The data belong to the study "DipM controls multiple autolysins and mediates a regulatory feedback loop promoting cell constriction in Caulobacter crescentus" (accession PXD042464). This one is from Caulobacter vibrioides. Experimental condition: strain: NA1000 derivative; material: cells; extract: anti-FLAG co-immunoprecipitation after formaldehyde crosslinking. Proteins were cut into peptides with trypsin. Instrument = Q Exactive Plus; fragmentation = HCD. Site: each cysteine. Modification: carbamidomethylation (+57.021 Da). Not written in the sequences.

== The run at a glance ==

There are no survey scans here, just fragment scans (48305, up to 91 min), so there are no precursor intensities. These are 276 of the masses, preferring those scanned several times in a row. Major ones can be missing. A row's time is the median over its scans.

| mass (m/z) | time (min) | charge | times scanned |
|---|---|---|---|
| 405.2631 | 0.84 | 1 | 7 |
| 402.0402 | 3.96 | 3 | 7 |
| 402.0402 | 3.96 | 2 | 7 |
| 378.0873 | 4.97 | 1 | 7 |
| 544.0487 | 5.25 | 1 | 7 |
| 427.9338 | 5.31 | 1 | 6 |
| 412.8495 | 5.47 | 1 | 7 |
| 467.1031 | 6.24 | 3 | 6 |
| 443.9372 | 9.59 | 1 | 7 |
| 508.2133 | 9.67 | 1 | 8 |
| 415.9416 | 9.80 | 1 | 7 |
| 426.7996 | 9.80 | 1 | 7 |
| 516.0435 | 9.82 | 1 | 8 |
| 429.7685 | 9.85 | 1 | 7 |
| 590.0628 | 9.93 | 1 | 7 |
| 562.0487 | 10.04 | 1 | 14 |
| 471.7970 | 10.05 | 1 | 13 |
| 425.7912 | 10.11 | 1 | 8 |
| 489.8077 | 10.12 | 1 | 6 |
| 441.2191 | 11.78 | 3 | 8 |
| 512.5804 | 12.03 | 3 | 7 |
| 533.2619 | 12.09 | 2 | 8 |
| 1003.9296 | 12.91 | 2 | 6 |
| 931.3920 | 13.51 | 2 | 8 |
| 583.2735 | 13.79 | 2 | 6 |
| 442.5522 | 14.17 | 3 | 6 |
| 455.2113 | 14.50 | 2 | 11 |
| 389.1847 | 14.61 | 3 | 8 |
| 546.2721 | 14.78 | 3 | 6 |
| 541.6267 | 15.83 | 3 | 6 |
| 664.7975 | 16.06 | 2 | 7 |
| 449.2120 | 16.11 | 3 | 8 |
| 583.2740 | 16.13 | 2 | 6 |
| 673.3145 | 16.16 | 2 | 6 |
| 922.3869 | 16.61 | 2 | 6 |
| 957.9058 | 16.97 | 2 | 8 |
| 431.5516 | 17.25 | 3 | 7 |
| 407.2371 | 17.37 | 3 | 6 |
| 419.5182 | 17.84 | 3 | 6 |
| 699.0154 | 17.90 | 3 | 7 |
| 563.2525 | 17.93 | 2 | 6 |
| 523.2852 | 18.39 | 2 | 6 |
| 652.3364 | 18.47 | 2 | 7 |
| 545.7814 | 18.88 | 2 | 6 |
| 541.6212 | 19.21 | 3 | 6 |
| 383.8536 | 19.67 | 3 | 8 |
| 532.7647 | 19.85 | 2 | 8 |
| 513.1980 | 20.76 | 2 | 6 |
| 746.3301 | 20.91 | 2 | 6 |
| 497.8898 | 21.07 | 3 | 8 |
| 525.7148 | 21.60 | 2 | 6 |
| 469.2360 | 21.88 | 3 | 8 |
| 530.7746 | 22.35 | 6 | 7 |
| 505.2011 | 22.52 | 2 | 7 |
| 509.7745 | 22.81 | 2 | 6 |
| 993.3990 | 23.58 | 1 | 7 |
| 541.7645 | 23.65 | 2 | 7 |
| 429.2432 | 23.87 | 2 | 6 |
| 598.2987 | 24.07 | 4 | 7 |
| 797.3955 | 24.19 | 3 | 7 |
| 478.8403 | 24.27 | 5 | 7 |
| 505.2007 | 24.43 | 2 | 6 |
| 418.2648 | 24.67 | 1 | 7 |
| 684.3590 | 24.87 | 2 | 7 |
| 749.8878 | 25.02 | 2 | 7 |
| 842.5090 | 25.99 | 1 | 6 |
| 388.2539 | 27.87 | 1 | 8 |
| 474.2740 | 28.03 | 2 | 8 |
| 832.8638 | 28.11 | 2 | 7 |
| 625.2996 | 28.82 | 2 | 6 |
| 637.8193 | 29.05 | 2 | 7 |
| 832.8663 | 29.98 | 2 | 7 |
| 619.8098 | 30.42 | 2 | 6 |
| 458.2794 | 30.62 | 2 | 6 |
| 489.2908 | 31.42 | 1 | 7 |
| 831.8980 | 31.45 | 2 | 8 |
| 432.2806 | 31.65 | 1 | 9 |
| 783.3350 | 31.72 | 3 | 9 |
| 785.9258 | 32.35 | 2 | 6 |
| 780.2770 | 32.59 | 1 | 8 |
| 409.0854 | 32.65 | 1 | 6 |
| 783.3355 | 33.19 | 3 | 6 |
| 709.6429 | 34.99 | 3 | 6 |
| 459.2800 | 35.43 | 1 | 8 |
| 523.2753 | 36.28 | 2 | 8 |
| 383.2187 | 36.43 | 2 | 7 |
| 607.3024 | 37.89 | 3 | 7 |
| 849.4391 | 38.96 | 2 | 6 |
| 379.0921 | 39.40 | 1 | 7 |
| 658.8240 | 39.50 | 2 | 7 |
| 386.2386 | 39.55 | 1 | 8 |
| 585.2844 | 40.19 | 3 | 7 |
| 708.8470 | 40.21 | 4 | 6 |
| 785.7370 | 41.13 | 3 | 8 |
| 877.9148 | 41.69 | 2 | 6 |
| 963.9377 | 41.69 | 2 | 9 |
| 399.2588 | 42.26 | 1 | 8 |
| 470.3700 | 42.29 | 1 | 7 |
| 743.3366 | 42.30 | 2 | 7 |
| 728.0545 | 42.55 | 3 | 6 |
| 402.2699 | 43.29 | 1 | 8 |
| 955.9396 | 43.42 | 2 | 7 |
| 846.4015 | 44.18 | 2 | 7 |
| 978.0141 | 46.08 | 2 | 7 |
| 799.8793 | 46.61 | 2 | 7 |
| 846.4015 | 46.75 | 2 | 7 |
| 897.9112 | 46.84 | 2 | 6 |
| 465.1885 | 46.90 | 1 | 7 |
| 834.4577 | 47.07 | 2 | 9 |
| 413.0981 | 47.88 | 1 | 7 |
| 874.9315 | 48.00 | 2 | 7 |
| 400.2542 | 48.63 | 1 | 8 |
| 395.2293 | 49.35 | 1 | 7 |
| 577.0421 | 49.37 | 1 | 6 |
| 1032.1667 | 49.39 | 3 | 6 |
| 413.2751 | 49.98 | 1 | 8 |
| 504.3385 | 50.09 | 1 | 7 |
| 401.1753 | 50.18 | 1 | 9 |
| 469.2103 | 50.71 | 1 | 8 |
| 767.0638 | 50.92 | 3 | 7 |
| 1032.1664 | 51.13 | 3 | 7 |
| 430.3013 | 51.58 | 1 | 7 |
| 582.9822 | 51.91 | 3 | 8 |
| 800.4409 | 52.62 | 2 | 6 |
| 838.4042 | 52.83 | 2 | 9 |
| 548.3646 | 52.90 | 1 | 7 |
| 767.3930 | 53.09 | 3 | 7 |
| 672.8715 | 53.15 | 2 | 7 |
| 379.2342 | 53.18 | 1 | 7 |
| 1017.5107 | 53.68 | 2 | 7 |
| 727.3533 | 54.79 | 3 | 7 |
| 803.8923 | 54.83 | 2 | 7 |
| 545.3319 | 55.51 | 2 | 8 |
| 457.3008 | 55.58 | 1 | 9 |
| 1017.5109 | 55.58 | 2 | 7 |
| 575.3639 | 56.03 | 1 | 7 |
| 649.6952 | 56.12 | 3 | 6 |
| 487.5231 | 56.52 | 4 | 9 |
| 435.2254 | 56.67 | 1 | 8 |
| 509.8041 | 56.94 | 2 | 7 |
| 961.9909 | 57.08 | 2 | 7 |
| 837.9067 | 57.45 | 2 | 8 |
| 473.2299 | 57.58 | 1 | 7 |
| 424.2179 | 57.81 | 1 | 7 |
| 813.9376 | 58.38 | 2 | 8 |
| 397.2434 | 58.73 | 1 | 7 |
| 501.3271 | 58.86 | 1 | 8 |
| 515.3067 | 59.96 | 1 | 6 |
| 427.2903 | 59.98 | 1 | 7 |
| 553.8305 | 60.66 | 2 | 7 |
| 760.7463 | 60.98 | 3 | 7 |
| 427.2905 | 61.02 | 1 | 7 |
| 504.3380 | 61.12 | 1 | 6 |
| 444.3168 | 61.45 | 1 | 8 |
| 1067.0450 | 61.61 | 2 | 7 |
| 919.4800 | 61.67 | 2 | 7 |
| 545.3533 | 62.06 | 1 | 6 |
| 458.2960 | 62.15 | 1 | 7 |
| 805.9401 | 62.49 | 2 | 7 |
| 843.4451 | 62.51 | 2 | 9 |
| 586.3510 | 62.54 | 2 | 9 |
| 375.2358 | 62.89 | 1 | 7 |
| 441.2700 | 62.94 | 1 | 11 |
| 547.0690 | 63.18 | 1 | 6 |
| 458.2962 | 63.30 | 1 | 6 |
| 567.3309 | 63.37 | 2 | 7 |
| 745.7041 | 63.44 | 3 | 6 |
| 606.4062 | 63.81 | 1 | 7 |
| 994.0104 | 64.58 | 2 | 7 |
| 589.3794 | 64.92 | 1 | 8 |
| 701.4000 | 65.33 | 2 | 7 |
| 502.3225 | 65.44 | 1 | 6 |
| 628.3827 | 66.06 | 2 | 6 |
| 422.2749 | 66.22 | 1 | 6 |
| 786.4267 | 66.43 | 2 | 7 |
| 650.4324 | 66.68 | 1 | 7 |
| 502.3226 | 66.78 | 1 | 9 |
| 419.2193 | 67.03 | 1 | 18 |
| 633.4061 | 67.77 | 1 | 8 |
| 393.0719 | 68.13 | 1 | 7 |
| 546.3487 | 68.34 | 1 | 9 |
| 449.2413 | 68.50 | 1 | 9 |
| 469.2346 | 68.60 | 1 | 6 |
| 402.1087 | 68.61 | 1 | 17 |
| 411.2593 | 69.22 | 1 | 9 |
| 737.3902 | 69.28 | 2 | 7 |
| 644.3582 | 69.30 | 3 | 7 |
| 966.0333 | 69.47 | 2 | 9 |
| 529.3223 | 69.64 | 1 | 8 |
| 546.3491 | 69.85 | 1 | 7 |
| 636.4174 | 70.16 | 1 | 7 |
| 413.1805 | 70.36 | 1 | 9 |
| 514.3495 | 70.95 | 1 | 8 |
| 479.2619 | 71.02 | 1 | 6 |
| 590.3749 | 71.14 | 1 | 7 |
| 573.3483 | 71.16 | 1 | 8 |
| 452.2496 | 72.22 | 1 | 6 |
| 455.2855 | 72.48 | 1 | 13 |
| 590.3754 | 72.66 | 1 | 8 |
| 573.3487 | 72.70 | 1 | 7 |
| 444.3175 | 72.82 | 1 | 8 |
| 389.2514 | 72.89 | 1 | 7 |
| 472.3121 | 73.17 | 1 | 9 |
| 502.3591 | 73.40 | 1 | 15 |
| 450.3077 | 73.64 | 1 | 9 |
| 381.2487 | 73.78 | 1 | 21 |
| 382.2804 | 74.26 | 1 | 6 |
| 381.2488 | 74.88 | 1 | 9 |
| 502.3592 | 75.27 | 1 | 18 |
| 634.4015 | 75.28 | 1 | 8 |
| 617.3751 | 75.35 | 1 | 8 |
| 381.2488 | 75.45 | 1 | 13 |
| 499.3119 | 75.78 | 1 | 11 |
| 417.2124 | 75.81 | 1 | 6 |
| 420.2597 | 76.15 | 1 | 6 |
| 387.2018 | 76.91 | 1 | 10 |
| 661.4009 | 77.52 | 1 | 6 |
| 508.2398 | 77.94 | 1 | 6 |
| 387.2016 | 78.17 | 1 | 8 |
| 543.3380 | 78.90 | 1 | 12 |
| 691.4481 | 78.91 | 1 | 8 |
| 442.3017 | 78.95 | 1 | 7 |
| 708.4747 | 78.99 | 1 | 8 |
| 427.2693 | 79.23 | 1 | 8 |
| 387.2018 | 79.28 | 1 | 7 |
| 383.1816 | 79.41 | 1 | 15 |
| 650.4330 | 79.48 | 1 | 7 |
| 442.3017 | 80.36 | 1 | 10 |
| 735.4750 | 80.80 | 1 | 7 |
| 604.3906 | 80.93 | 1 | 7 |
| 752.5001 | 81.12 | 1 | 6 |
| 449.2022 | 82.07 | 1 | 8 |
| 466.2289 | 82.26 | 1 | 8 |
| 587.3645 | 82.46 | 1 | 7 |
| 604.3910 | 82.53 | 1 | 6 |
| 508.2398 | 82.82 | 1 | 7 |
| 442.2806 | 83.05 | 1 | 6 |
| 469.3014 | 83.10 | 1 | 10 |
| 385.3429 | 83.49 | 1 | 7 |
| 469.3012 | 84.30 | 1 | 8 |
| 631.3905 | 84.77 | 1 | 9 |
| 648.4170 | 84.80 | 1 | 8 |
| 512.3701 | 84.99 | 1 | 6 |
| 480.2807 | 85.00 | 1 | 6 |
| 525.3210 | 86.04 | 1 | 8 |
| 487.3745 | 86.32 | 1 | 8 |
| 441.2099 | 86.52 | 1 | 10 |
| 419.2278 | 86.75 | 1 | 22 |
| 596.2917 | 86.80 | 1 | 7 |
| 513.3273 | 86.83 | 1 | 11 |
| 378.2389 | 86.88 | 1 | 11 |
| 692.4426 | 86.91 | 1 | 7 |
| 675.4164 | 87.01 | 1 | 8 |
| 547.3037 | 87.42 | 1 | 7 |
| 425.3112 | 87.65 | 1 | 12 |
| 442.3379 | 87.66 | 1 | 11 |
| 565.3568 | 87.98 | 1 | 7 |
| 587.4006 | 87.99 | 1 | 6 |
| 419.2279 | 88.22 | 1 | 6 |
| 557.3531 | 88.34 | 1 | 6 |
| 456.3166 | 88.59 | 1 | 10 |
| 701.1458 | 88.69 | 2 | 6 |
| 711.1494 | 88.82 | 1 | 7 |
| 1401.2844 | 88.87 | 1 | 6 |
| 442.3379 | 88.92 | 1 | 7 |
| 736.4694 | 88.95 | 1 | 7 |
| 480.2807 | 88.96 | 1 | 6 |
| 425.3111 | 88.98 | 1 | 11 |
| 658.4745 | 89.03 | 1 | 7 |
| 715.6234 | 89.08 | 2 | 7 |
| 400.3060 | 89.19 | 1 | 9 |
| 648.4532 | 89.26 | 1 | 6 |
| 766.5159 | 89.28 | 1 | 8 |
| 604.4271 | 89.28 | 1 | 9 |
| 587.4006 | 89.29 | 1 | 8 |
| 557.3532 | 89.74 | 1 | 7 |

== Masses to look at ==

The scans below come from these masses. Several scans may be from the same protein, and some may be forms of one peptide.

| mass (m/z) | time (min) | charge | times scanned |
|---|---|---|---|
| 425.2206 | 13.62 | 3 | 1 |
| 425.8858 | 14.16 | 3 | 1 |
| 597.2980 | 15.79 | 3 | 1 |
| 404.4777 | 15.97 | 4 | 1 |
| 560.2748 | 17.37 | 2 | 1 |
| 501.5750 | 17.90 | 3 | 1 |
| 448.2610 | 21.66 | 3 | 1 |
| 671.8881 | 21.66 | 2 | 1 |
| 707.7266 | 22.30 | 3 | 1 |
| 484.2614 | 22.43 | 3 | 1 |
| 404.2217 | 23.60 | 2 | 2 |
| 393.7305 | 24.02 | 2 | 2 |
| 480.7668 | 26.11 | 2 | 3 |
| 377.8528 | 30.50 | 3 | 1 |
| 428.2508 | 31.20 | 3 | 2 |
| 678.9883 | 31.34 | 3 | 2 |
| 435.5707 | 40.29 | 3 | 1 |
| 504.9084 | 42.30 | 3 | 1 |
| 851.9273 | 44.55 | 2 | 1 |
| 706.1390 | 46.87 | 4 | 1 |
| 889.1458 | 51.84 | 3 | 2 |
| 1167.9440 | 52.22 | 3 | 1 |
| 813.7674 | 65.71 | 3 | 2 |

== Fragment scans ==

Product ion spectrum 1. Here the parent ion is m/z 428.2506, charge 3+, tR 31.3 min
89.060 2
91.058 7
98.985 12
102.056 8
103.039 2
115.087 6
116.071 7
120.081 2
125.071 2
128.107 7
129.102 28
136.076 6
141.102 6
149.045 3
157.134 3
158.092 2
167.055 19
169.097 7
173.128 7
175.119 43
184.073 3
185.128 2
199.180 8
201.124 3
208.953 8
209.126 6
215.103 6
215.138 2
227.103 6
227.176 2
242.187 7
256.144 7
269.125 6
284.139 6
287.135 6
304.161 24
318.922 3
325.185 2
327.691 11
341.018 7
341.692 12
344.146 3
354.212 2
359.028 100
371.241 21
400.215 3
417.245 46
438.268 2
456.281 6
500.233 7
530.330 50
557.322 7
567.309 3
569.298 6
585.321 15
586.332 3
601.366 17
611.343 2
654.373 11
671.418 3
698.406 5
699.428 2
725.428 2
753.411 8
Peptide: LKVDEPALIER
Reliability: 98%
Identified fragments:
m/z 102.056: imm. E
m/z 158.092: y1-NH3
m/z 175.119: y1
m/z 209.126: y3++
m/z 242.187: b2
m/z 287.135: y2-NH3
m/z 304.161: y2
m/z 341.692: b6++
m/z 344.146: internal VDE
m/z 400.215: y3-NH3
m/z 417.245: y3
m/z 438.268: b4-H2O
m/z 456.281: b4
m/z 530.330: y4
m/z 567.309: b5-H2O
m/z 585.321: b5
m/z 601.366: y5
m/z 753.411: b7

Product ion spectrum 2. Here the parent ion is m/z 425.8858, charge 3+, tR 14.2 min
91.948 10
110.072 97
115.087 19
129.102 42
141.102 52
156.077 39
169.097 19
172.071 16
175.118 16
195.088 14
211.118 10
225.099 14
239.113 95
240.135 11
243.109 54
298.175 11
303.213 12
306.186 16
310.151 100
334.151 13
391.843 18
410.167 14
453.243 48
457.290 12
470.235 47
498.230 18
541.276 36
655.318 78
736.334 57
Peptide: RTPDANPAPLSH
Reliability: 99%
Identified fragments:
m/z 110.072: imm. H
m/z 141.102: internal PA-CO
m/z 156.077: y1
m/z 169.097: internal PA
m/z 225.099: y2-H2O
m/z 243.109: y2
m/z 298.175: internal PLS
m/z 453.243: y4
m/z 470.235: b4
m/z 541.276: b5
m/z 655.318: b6

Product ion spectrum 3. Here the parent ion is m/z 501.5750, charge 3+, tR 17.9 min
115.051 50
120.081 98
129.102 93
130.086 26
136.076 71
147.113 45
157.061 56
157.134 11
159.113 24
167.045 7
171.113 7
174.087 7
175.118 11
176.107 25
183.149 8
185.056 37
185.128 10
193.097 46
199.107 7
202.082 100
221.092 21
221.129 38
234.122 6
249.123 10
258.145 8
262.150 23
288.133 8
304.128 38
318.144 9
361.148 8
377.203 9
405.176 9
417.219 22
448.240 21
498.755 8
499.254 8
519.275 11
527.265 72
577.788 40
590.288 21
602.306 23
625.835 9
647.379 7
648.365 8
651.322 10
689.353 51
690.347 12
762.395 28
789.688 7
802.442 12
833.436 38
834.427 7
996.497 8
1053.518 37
Peptide: SNFTGYADKAATEK
Reliability: 99%
Identified fragments:
m/z 120.081: imm. F
m/z 129.102: y1-H2O
m/z 130.086: y1-NH3
m/z 136.076: imm. Y
m/z 147.113: y1
m/z 174.087: a2
m/z 185.056: b2-NH3
m/z 193.097: internal GY-CO
m/z 202.082: b2
m/z 221.092: internal GY
m/z 221.129: internal FT-CO
m/z 249.123: internal FT
m/z 258.145: y2-H2O
m/z 377.203: y3
m/z 417.219: y8++
m/z 448.240: y4
m/z 498.755: y9++
m/z 499.254: y9++ isotope
m/z 519.275: y5
m/z 527.265: y10++
m/z 577.788: y11++
m/z 647.379: y6
m/z 651.322: y12++
m/z 762.395: y7
m/z 833.436: y8
m/z 996.497: y9
m/z 1053.518: y10

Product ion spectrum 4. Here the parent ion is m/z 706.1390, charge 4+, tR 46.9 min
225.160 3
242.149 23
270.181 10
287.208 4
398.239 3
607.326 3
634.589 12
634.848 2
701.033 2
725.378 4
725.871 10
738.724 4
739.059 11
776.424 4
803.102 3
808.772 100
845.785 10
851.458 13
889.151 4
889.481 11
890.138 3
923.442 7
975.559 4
Peptide: GVLQPILVRPSPDTAGEYQIVAGERR
Reliability: 90%
Identified fragments:
m/z 242.149: internal LQ
m/z 270.181: b3
m/z 398.239: b4
m/z 701.033: y19+++
m/z 725.378: y13++
m/z 738.724: y20+++
m/z 776.424: y21+++
m/z 808.772: y22+++
m/z 851.458: y23+++
m/z 889.151: y24+++
m/z 889.481: y24+++ isotope

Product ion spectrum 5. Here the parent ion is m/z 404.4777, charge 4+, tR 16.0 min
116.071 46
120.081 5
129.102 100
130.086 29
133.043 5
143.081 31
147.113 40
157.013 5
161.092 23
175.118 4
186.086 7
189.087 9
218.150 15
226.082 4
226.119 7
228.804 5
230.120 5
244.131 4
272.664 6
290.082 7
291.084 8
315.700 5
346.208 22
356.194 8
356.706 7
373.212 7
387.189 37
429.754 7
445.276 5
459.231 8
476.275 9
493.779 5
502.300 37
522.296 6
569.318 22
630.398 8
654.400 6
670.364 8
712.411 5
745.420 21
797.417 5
Peptide: AATEKKVLHDVFEK
Reliability: 70%
Identified fragments:
m/z 120.081: imm. F
m/z 129.102: y1-H2O
m/z 130.086: y1-NH3
m/z 143.081: b2
m/z 147.113: y1
m/z 226.119: b3-H2O
m/z 244.131: b3
m/z 522.296: y4
m/z 670.364: b12++

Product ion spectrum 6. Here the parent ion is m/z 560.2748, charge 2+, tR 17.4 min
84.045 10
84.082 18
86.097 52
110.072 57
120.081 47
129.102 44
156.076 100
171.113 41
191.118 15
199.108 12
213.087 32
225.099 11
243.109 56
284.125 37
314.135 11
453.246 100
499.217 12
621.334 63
Relative to scan 2, this peptide measures about 156.10 Da lighter. The peaks in common include that scan's y1, y2 and y4. Moved by the same mass: scan 2's b4 to 314.135 (b3 here), b6 to 499.217 (b5 here).
Peptide: TPDANPAPLSH
Reliability: 99%
Identified fragments:
m/z 86.097: imm. L/I
m/z 110.072: imm. H
m/z 156.076: y1
m/z 171.113: a2
m/z 199.108: b2
m/z 213.087: internal PD
m/z 225.099: y2-H2O
m/z 243.109: y2
m/z 284.125: internal PDA
m/z 314.135: b3
m/z 453.246: y4
m/z 499.217: b5
m/z 621.334: y6

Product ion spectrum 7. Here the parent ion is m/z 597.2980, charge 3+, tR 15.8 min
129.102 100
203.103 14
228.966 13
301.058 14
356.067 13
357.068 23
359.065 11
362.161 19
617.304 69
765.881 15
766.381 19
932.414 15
Peptide: KMDGETGAAAIKGAAGGER
Reliability: 60%
Identified fragments:
m/z 617.304: y7
m/z 765.881: y17++
m/z 766.381: y17++ isotope
m/z 932.414: b10

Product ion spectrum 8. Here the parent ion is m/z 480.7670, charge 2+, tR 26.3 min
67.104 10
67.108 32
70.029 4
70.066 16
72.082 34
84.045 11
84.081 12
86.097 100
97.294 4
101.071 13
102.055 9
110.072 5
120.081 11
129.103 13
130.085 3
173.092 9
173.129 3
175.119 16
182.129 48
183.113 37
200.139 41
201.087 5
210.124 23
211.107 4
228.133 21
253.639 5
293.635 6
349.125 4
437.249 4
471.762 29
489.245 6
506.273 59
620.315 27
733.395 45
Peptide: QVLNPSFR
Reliability: 99%
Identified fragments:
m/z 70.066: imm. P
m/z 72.082: imm. V
m/z 84.045: imm. Q-NH3
m/z 86.097: imm. L/I
m/z 101.071: a1
m/z 120.081: imm. F
m/z 175.119: y1
m/z 200.139: a2
m/z 210.124: b2-H2O
m/z 211.107: b2-NH3
m/z 228.133: b2
m/z 253.639: y4++
m/z 437.249: b4-H2O
m/z 471.762: precursor-H2O++
m/z 489.245: y4-NH3
m/z 506.273: y4
m/z 620.315: y5
m/z 733.395: y6

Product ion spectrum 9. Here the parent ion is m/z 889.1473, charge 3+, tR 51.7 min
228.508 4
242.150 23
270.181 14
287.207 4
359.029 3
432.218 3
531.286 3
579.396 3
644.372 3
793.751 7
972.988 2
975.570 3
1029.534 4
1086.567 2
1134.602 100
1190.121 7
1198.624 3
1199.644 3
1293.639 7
Peptide: GVLQPILVRPSPDTAGEYQIVAGER
Reliability: 90%
Identified fragments:
m/z 242.150: internal LQ
m/z 270.181: b3
m/z 432.218: y4
m/z 531.286: y5
m/z 579.396: internal PILVR
m/z 644.372: y6
m/z 972.988: y18++
m/z 1029.534: y19++
m/z 1134.602: y21++
m/z 1190.121: y22-NH3++
m/z 1198.624: y22++
m/z 1293.639: y12

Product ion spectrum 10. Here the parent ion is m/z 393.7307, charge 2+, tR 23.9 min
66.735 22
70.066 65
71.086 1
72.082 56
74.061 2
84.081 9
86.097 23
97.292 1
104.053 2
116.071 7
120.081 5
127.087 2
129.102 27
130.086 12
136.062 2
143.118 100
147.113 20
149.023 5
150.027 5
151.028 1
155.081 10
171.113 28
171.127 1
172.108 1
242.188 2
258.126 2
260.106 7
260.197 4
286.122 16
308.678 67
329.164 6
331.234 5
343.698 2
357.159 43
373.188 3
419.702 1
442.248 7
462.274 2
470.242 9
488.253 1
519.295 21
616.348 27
Peptide: AVPGMAIK
Reliability: 99%
Identified fragments:
m/z 70.066: imm. P
m/z 72.082: imm. V
m/z 84.081: imm. K-NH3
m/z 86.097: imm. L/I
m/z 104.053: imm. M
m/z 127.087: internal PG-CO
m/z 129.102: y1-H2O
m/z 130.086: y1-NH3
m/z 143.118: a2
m/z 147.113: y1
m/z 155.081: internal PG
m/z 171.113: b2
m/z 242.188: y2-H2O
m/z 260.106: internal GMA
m/z 260.197: y2
m/z 286.122: internal PGM
m/z 308.678: y6++
m/z 331.234: y3
m/z 357.159: internal PGMA
m/z 373.188: internal GMAI
m/z 462.274: y4
m/z 470.242: internal PGMAI
m/z 519.295: y5
m/z 616.348: y6

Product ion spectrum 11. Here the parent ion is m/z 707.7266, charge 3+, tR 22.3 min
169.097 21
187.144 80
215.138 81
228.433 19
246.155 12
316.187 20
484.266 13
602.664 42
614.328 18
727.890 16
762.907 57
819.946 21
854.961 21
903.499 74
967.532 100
Peptide: TLTPAIAADTAKPAGKPAAEAR
Reliability: 90%
Identified fragments:
m/z 169.097: internal PA
m/z 187.144: a2
m/z 215.138: b2
m/z 246.155: y2
m/z 316.187: b3
m/z 484.266: y10++
m/z 602.664: y19+++
m/z 614.328: y6
m/z 762.907: y16++
m/z 854.961: y18++
m/z 903.499: y19++
m/z 967.532: y10

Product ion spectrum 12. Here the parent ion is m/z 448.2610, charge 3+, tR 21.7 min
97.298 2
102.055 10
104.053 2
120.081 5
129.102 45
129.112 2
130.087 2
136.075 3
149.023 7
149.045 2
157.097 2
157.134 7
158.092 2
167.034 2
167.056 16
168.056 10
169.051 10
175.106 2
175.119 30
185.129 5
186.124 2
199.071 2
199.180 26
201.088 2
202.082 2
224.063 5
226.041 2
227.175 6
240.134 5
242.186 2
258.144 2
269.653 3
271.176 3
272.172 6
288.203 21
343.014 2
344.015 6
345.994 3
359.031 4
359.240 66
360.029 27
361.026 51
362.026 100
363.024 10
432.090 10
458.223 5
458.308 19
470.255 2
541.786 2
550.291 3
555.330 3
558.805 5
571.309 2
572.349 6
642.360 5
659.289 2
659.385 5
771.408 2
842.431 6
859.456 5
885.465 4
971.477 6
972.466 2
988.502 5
Peptide: LLKEAESNVAIR
Reliability: 99%
Identified fragments:
m/z 102.055: imm. E
m/z 129.112: imm. R
m/z 158.092: y1-NH3
m/z 175.119: y1
m/z 199.180: a2
m/z 227.175: b2
m/z 271.176: y2-NH3
m/z 288.203: y2
m/z 359.240: y3
m/z 458.223: internal KEAE
m/z 458.308: y4
m/z 550.291: y10-NH3++
m/z 555.330: y5-NH3
m/z 558.805: y10++
m/z 572.349: y5
m/z 642.360: y6-NH3
m/z 659.385: y6
m/z 771.408: y7-NH3
m/z 842.431: y8-NH3
m/z 859.456: y8
m/z 885.465: b8
m/z 971.477: y9-NH3
m/z 988.502: y9

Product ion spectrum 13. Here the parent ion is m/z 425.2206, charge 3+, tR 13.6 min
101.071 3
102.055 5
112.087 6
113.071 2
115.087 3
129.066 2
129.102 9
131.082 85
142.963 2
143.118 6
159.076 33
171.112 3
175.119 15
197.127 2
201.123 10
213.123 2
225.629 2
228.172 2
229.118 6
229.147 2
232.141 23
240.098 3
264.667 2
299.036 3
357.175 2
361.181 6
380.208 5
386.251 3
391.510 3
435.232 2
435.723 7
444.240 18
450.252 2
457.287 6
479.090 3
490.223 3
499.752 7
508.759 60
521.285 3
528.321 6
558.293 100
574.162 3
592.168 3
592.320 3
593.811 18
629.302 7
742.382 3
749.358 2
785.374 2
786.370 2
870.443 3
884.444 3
Peptide: SAVEQIREEGR
Reliability: 99%
Identified fragments:
m/z 101.071: imm. Q
m/z 102.055: imm. E
m/z 112.087: imm. R-NH3
m/z 131.082: a2
m/z 143.118: internal AV-CO
m/z 159.076: b2
m/z 171.112: internal AV
m/z 175.119: y1
m/z 201.123: internal VE-CO
m/z 229.118: internal VE
m/z 232.141: y2
m/z 357.175: internal VEQ
m/z 361.181: y3
m/z 380.208: y6++
m/z 435.232: y7-H2O++
m/z 435.723: y7-NH3++
m/z 444.240: y7++
m/z 490.223: y4
m/z 499.752: y8-H2O++
m/z 508.759: y8++
m/z 558.293: y9++
m/z 593.811: y10++
m/z 629.302: y5-NH3
m/z 742.382: y6-NH3
m/z 870.443: y7-NH3

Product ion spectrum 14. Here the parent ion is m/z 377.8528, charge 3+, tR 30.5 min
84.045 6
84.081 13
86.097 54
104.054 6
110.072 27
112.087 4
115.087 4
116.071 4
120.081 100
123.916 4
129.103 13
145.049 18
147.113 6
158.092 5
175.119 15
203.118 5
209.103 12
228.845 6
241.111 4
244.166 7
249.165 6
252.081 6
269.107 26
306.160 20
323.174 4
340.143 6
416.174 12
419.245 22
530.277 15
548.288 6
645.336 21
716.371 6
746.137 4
Peptide: FMHAPELMR
Reliability: 99%
Identified fragments:
m/z 84.045: imm. E-H2O
m/z 86.097: imm. L/I
m/z 104.054: imm. M
m/z 110.072: imm. H
m/z 112.087: imm. R-NH3
m/z 120.081: imm. F
m/z 158.092: y1-NH3
m/z 175.119: y1
m/z 209.103: internal HA
m/z 241.111: internal MH-CO
m/z 269.107: internal MH
m/z 306.160: y2
m/z 323.174: y5++
m/z 340.143: internal MHA
m/z 416.174: b3
m/z 419.245: y3
m/z 530.277: y4-H2O
m/z 548.288: y4
m/z 645.336: y5
m/z 716.371: y6

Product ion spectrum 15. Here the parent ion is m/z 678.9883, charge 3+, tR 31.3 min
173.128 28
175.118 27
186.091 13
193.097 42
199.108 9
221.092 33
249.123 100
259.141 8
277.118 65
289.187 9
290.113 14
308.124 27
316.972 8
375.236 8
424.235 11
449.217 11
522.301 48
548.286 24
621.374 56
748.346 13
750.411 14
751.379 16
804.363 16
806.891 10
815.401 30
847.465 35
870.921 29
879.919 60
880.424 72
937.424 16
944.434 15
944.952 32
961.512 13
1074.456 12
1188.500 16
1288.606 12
Peptide: FEEQGRPDDNPEVFVTR
Reliability: 99%
Identified fragments:
m/z 175.118: y1
m/z 249.123: a2
m/z 259.141: y2-NH3
m/z 277.118: b2
m/z 375.236: y3
m/z 424.235: y7++
m/z 522.301: y4
m/z 621.374: y5
m/z 750.411: y6
m/z 751.379: y13++
m/z 806.891: y14-NH3++
m/z 815.401: y14++
m/z 847.465: y7
m/z 870.921: y15-H2O++
m/z 879.919: y15++
m/z 880.424: y15++ isotope
m/z 944.434: y16++
m/z 961.512: y8
m/z 1074.456: b9
m/z 1188.500: b10
m/z 1288.606: y11

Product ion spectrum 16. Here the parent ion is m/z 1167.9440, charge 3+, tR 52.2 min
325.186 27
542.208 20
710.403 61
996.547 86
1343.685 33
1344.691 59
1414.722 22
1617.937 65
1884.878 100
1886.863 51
Peptide: VIAQREEGLPLNVVVPEEDAPTATEQSAAAVAAR
Reliability: 60%
Identified fragments:
m/z 325.186: internal PLN
m/z 542.208: internal PEEDA
m/z 710.403: b13++
m/z 996.547: b9
m/z 1343.685: y14
m/z 1414.722: y15
m/z 1617.937: b15
m/z 1884.878: y19

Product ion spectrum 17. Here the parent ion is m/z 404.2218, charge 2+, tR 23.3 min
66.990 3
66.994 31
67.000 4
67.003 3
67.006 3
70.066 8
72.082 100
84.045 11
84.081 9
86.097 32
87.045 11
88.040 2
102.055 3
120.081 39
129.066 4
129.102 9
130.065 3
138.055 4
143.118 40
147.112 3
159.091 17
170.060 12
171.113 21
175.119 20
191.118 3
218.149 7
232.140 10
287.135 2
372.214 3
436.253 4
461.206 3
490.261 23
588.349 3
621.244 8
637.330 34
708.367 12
Peptide: VAFSVER
Reliability: 95%
Identified fragments:
m/z 72.082: imm. V
m/z 84.045: imm. E-H2O
m/z 102.055: imm. E
m/z 120.081: imm. F
m/z 143.118: a2
m/z 171.113: b2
m/z 175.119: y1
m/z 287.135: y2-NH3
m/z 490.261: y4
m/z 637.330: y5
m/z 708.367: y6

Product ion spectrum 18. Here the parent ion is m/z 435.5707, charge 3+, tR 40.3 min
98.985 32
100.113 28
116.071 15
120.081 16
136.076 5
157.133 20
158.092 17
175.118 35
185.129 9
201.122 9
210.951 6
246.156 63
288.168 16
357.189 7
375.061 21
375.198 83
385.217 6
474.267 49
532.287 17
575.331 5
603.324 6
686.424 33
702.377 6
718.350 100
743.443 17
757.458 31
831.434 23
Peptide: LRDFADLVEAR
Reliability: 99%
Identified fragments:
m/z 120.081: imm. F
m/z 158.092: y1-NH3
m/z 175.118: y1
m/z 246.156: y2
m/z 357.189: y3-H2O
m/z 375.198: y3
m/z 385.217: b3
m/z 474.267: y4
m/z 532.287: b4
m/z 575.331: a5
m/z 603.324: b5
m/z 702.377: y6
m/z 718.350: b6
m/z 831.434: b7

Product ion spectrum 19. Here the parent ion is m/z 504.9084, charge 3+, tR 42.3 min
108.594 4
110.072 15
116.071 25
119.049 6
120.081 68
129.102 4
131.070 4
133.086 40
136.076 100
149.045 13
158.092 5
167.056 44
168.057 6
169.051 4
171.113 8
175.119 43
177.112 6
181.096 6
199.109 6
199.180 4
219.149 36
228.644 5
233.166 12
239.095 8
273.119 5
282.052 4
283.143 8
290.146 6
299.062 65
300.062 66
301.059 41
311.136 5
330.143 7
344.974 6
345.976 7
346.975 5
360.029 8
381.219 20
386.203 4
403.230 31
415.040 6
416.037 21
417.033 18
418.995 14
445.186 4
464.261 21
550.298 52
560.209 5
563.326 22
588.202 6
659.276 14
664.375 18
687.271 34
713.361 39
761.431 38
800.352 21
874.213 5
Peptide: VDHDGYIYFIDR
Reliability: 99%
Identified fragments:
m/z 110.072: imm. H
m/z 120.081: imm. F
m/z 136.076: imm. Y
m/z 158.092: y1-NH3
m/z 175.119: y1
m/z 273.119: y2-NH3
m/z 290.146: y2
m/z 386.203: y3-NH3
m/z 403.230: y3
m/z 550.298: y4
m/z 659.276: a6
m/z 687.271: b6
m/z 713.361: y5
m/z 800.352: b7
Apparently also in the isolation window: FVPTVFAAR (2+), giving y4 464.261, y5 563.326, y6 664.375, y7 761.431

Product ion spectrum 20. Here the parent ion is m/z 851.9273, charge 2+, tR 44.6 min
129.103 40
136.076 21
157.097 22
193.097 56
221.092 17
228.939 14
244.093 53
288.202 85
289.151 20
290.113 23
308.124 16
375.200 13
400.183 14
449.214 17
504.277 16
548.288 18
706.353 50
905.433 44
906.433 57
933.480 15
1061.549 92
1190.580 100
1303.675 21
Peptide: GVDQLEGAQVMATDLR
Reliability: 99%
Identified fragments:
m/z 129.103: a2
m/z 157.097: b2
m/z 244.093: internal DQ
m/z 288.202: y2
m/z 400.183: b4
m/z 504.277: y4
m/z 706.353: y6
m/z 933.480: y8
m/z 1061.549: y10
m/z 1190.580: y11
m/z 1303.675: y12

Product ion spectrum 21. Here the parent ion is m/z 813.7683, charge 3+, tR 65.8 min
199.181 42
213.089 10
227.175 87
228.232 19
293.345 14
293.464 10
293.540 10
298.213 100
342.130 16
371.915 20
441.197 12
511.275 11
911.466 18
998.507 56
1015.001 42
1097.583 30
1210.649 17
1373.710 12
Peptide: LLALPDEVQSYLVSGELTAGHAR
Reliability: 90%
Identified fragments:
m/z 199.181: a2
m/z 213.089: internal PD
m/z 227.175: b2
m/z 298.213: b3
m/z 342.130: internal PDE
m/z 441.197: internal PDEV
m/z 511.275: y5
m/z 911.466: y9
m/z 998.507: y10
m/z 1015.001: y19++
m/z 1097.583: y11
m/z 1210.649: y12
m/z 1373.710: y13

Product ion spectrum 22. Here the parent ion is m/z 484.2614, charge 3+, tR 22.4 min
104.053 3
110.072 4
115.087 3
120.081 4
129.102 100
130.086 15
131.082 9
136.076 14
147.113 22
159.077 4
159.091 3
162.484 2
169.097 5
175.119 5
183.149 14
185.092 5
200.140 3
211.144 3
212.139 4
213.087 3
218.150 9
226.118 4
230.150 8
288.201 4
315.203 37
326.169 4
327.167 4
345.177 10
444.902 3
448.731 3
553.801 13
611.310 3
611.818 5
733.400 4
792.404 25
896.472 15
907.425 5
Peptide: TKDPLYFRDPAK
Reliability: 99%
Identified fragments:
m/z 120.081: imm. F
m/z 129.102: y1-H2O
m/z 130.086: y1-NH3
m/z 136.076: imm. Y
m/z 147.113: y1
m/z 169.097: internal PA
m/z 183.149: internal PL-CO
m/z 185.092: internal DP-CO
m/z 200.140: y2-H2O
m/z 211.144: internal PL
m/z 212.139: b2-H2O
m/z 213.087: internal DP
m/z 218.150: y2
m/z 230.150: b2
m/z 315.203: y3
m/z 326.169: internal DPL
m/z 327.167: b3-H2O
m/z 345.177: b3
m/z 448.731: y7++
m/z 553.801: y9++
m/z 611.310: y10++
m/z 733.400: y6
m/z 792.404: internal PLYFRD
m/z 896.472: y7

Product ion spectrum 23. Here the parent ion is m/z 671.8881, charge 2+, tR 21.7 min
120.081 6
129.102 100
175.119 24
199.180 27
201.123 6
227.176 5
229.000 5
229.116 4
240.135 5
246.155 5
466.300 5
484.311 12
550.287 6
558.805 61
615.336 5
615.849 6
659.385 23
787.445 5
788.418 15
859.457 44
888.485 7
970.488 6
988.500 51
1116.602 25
Same neutral mass as scan 12, in a different charge state and at about the same time. Recurring here: scan 12's b2, y1, y6, y8, y9 and y10++.
Peptide: LLKEAESNVAIR
Reliability: 99%
Identified fragments:
m/z 175.119: y1
m/z 199.180: a2
m/z 227.176: b2
m/z 466.300: b4-H2O
m/z 484.311: b4
m/z 550.287: y10-NH3++
m/z 558.805: y10++
m/z 615.336: y11++
m/z 659.385: y6
m/z 788.418: y7
m/z 859.457: y8
m/z 970.488: y9-H2O
m/z 988.500: y9
m/z 1116.602: y10

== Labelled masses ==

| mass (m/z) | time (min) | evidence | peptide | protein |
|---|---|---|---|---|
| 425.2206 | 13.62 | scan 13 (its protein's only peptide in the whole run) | SAVEQIREEGR | 5-aminolevulinate synthase (A0A0H3C6H4) (rests on one peptide) |
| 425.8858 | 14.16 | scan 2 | RTPDANPAPLSH | ABC transporter ATP-binding protein (A0A0H3C9Q6) |
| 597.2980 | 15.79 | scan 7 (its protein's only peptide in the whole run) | KMDGETGAAAIKGAAGGER (uncertain) | Uncharacterized protein (A0A0H3C8Q0), if the peptide is right (rests on one peptide) |
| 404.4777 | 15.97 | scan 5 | AATEKKVLHDVFEK (uncertain) | Very-long-chain acyl-CoA synthetase (A0A0H3CAI6), if the peptide is right |
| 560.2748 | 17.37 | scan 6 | TPDANPAPLSH | ABC transporter ATP-binding protein (A0A0H3C9Q6) |
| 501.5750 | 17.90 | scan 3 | SNFTGYADKAATEK | Very-long-chain acyl-CoA synthetase (A0A0H3CAI6) |
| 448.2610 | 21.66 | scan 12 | LLKEAESNVAIR | bipA |
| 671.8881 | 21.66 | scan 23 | LLKEAESNVAIR | bipA |
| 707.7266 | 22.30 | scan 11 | TLTPAIAADTAKPAGKPAAEAR | Serine protease, peptidase family S9A (A0A0H3CD87) |
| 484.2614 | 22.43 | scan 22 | TKDPLYFRDPAK | Very-long-chain acyl-CoA synthetase (A0A0H3CAI6) |
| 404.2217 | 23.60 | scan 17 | VAFSVER | tolB |
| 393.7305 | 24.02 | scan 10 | AVPGMAIK | bipA |
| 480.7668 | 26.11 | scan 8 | QVLNPSFR | bipA |
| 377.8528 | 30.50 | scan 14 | FMHAPELMR | murA |
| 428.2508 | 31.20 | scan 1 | LKVDEPALIER | adk |
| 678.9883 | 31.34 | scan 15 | FEEQGRPDDNPEVFVTR | adk |
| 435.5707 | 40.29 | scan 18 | LRDFADLVEAR | CBS pair-family sensor histidine kinase/receiver domain protein (A0A0H3CCV4) |
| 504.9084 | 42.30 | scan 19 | VDHDGYIYFIDR | Very-long-chain acyl-CoA synthetase (A0A0H3CAI6) |
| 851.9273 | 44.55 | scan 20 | GVDQLEGAQVMATDLR | murA |
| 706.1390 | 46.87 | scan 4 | GVLQPILVRPSPDTAGEYQIVAGERR | parB |
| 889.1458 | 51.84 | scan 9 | GVLQPILVRPSPDTAGEYQIVAGER | parB |
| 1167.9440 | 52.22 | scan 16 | VIAQREEGLPLNVVVPEEDAPTATEQSAAAVAAR (uncertain) | spmX, if the peptide is right |
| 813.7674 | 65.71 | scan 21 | LLALPDEVQSYLVSGELTAGHAR | parB |

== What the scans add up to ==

- Scans 1 and 15: 2 peptides of Adenylate kinase (adk, B8H4F5). These scans cover residues 113-123 and 128-144 of its 191 residues.
- Scans 2 and 6: 2 peptides of ABC transporter ATP-binding protein (CCNA_02173, A0A0H3C9Q6). These scans cover residues 238-249 of its 249 residues.
- Scans 3, 19 and 22: 3 peptides of Very-long-chain acyl-CoA synthetase (CCNA_02384, A0A0H3CAI6). These scans cover residues 413-426, 448-459 and 565-576 of its 596 residues. Scan 5 may belong here too.
- Scans 4, 9 and 21: 3 peptides of Chromosome-partitioning protein ParB (parB, B8GW30). These scans cover residues 79-104 and 182-204 of its 304 residues.
- Scans 8, 10, 12 and 23: 3 peptides of Large ribosomal subunit assembly factor BipA (bipA, A0A0H3C6J8). These scans cover residues 235-242, 341-352 and 596-603 of its 610 residues.
- Scans 14 and 20: 2 peptides of UDP-N-acetylglucosamine 1-carboxyvinyltransferase (murA, B8GZB1). These scans cover residues 337-345 and 361-376 of its 429 residues.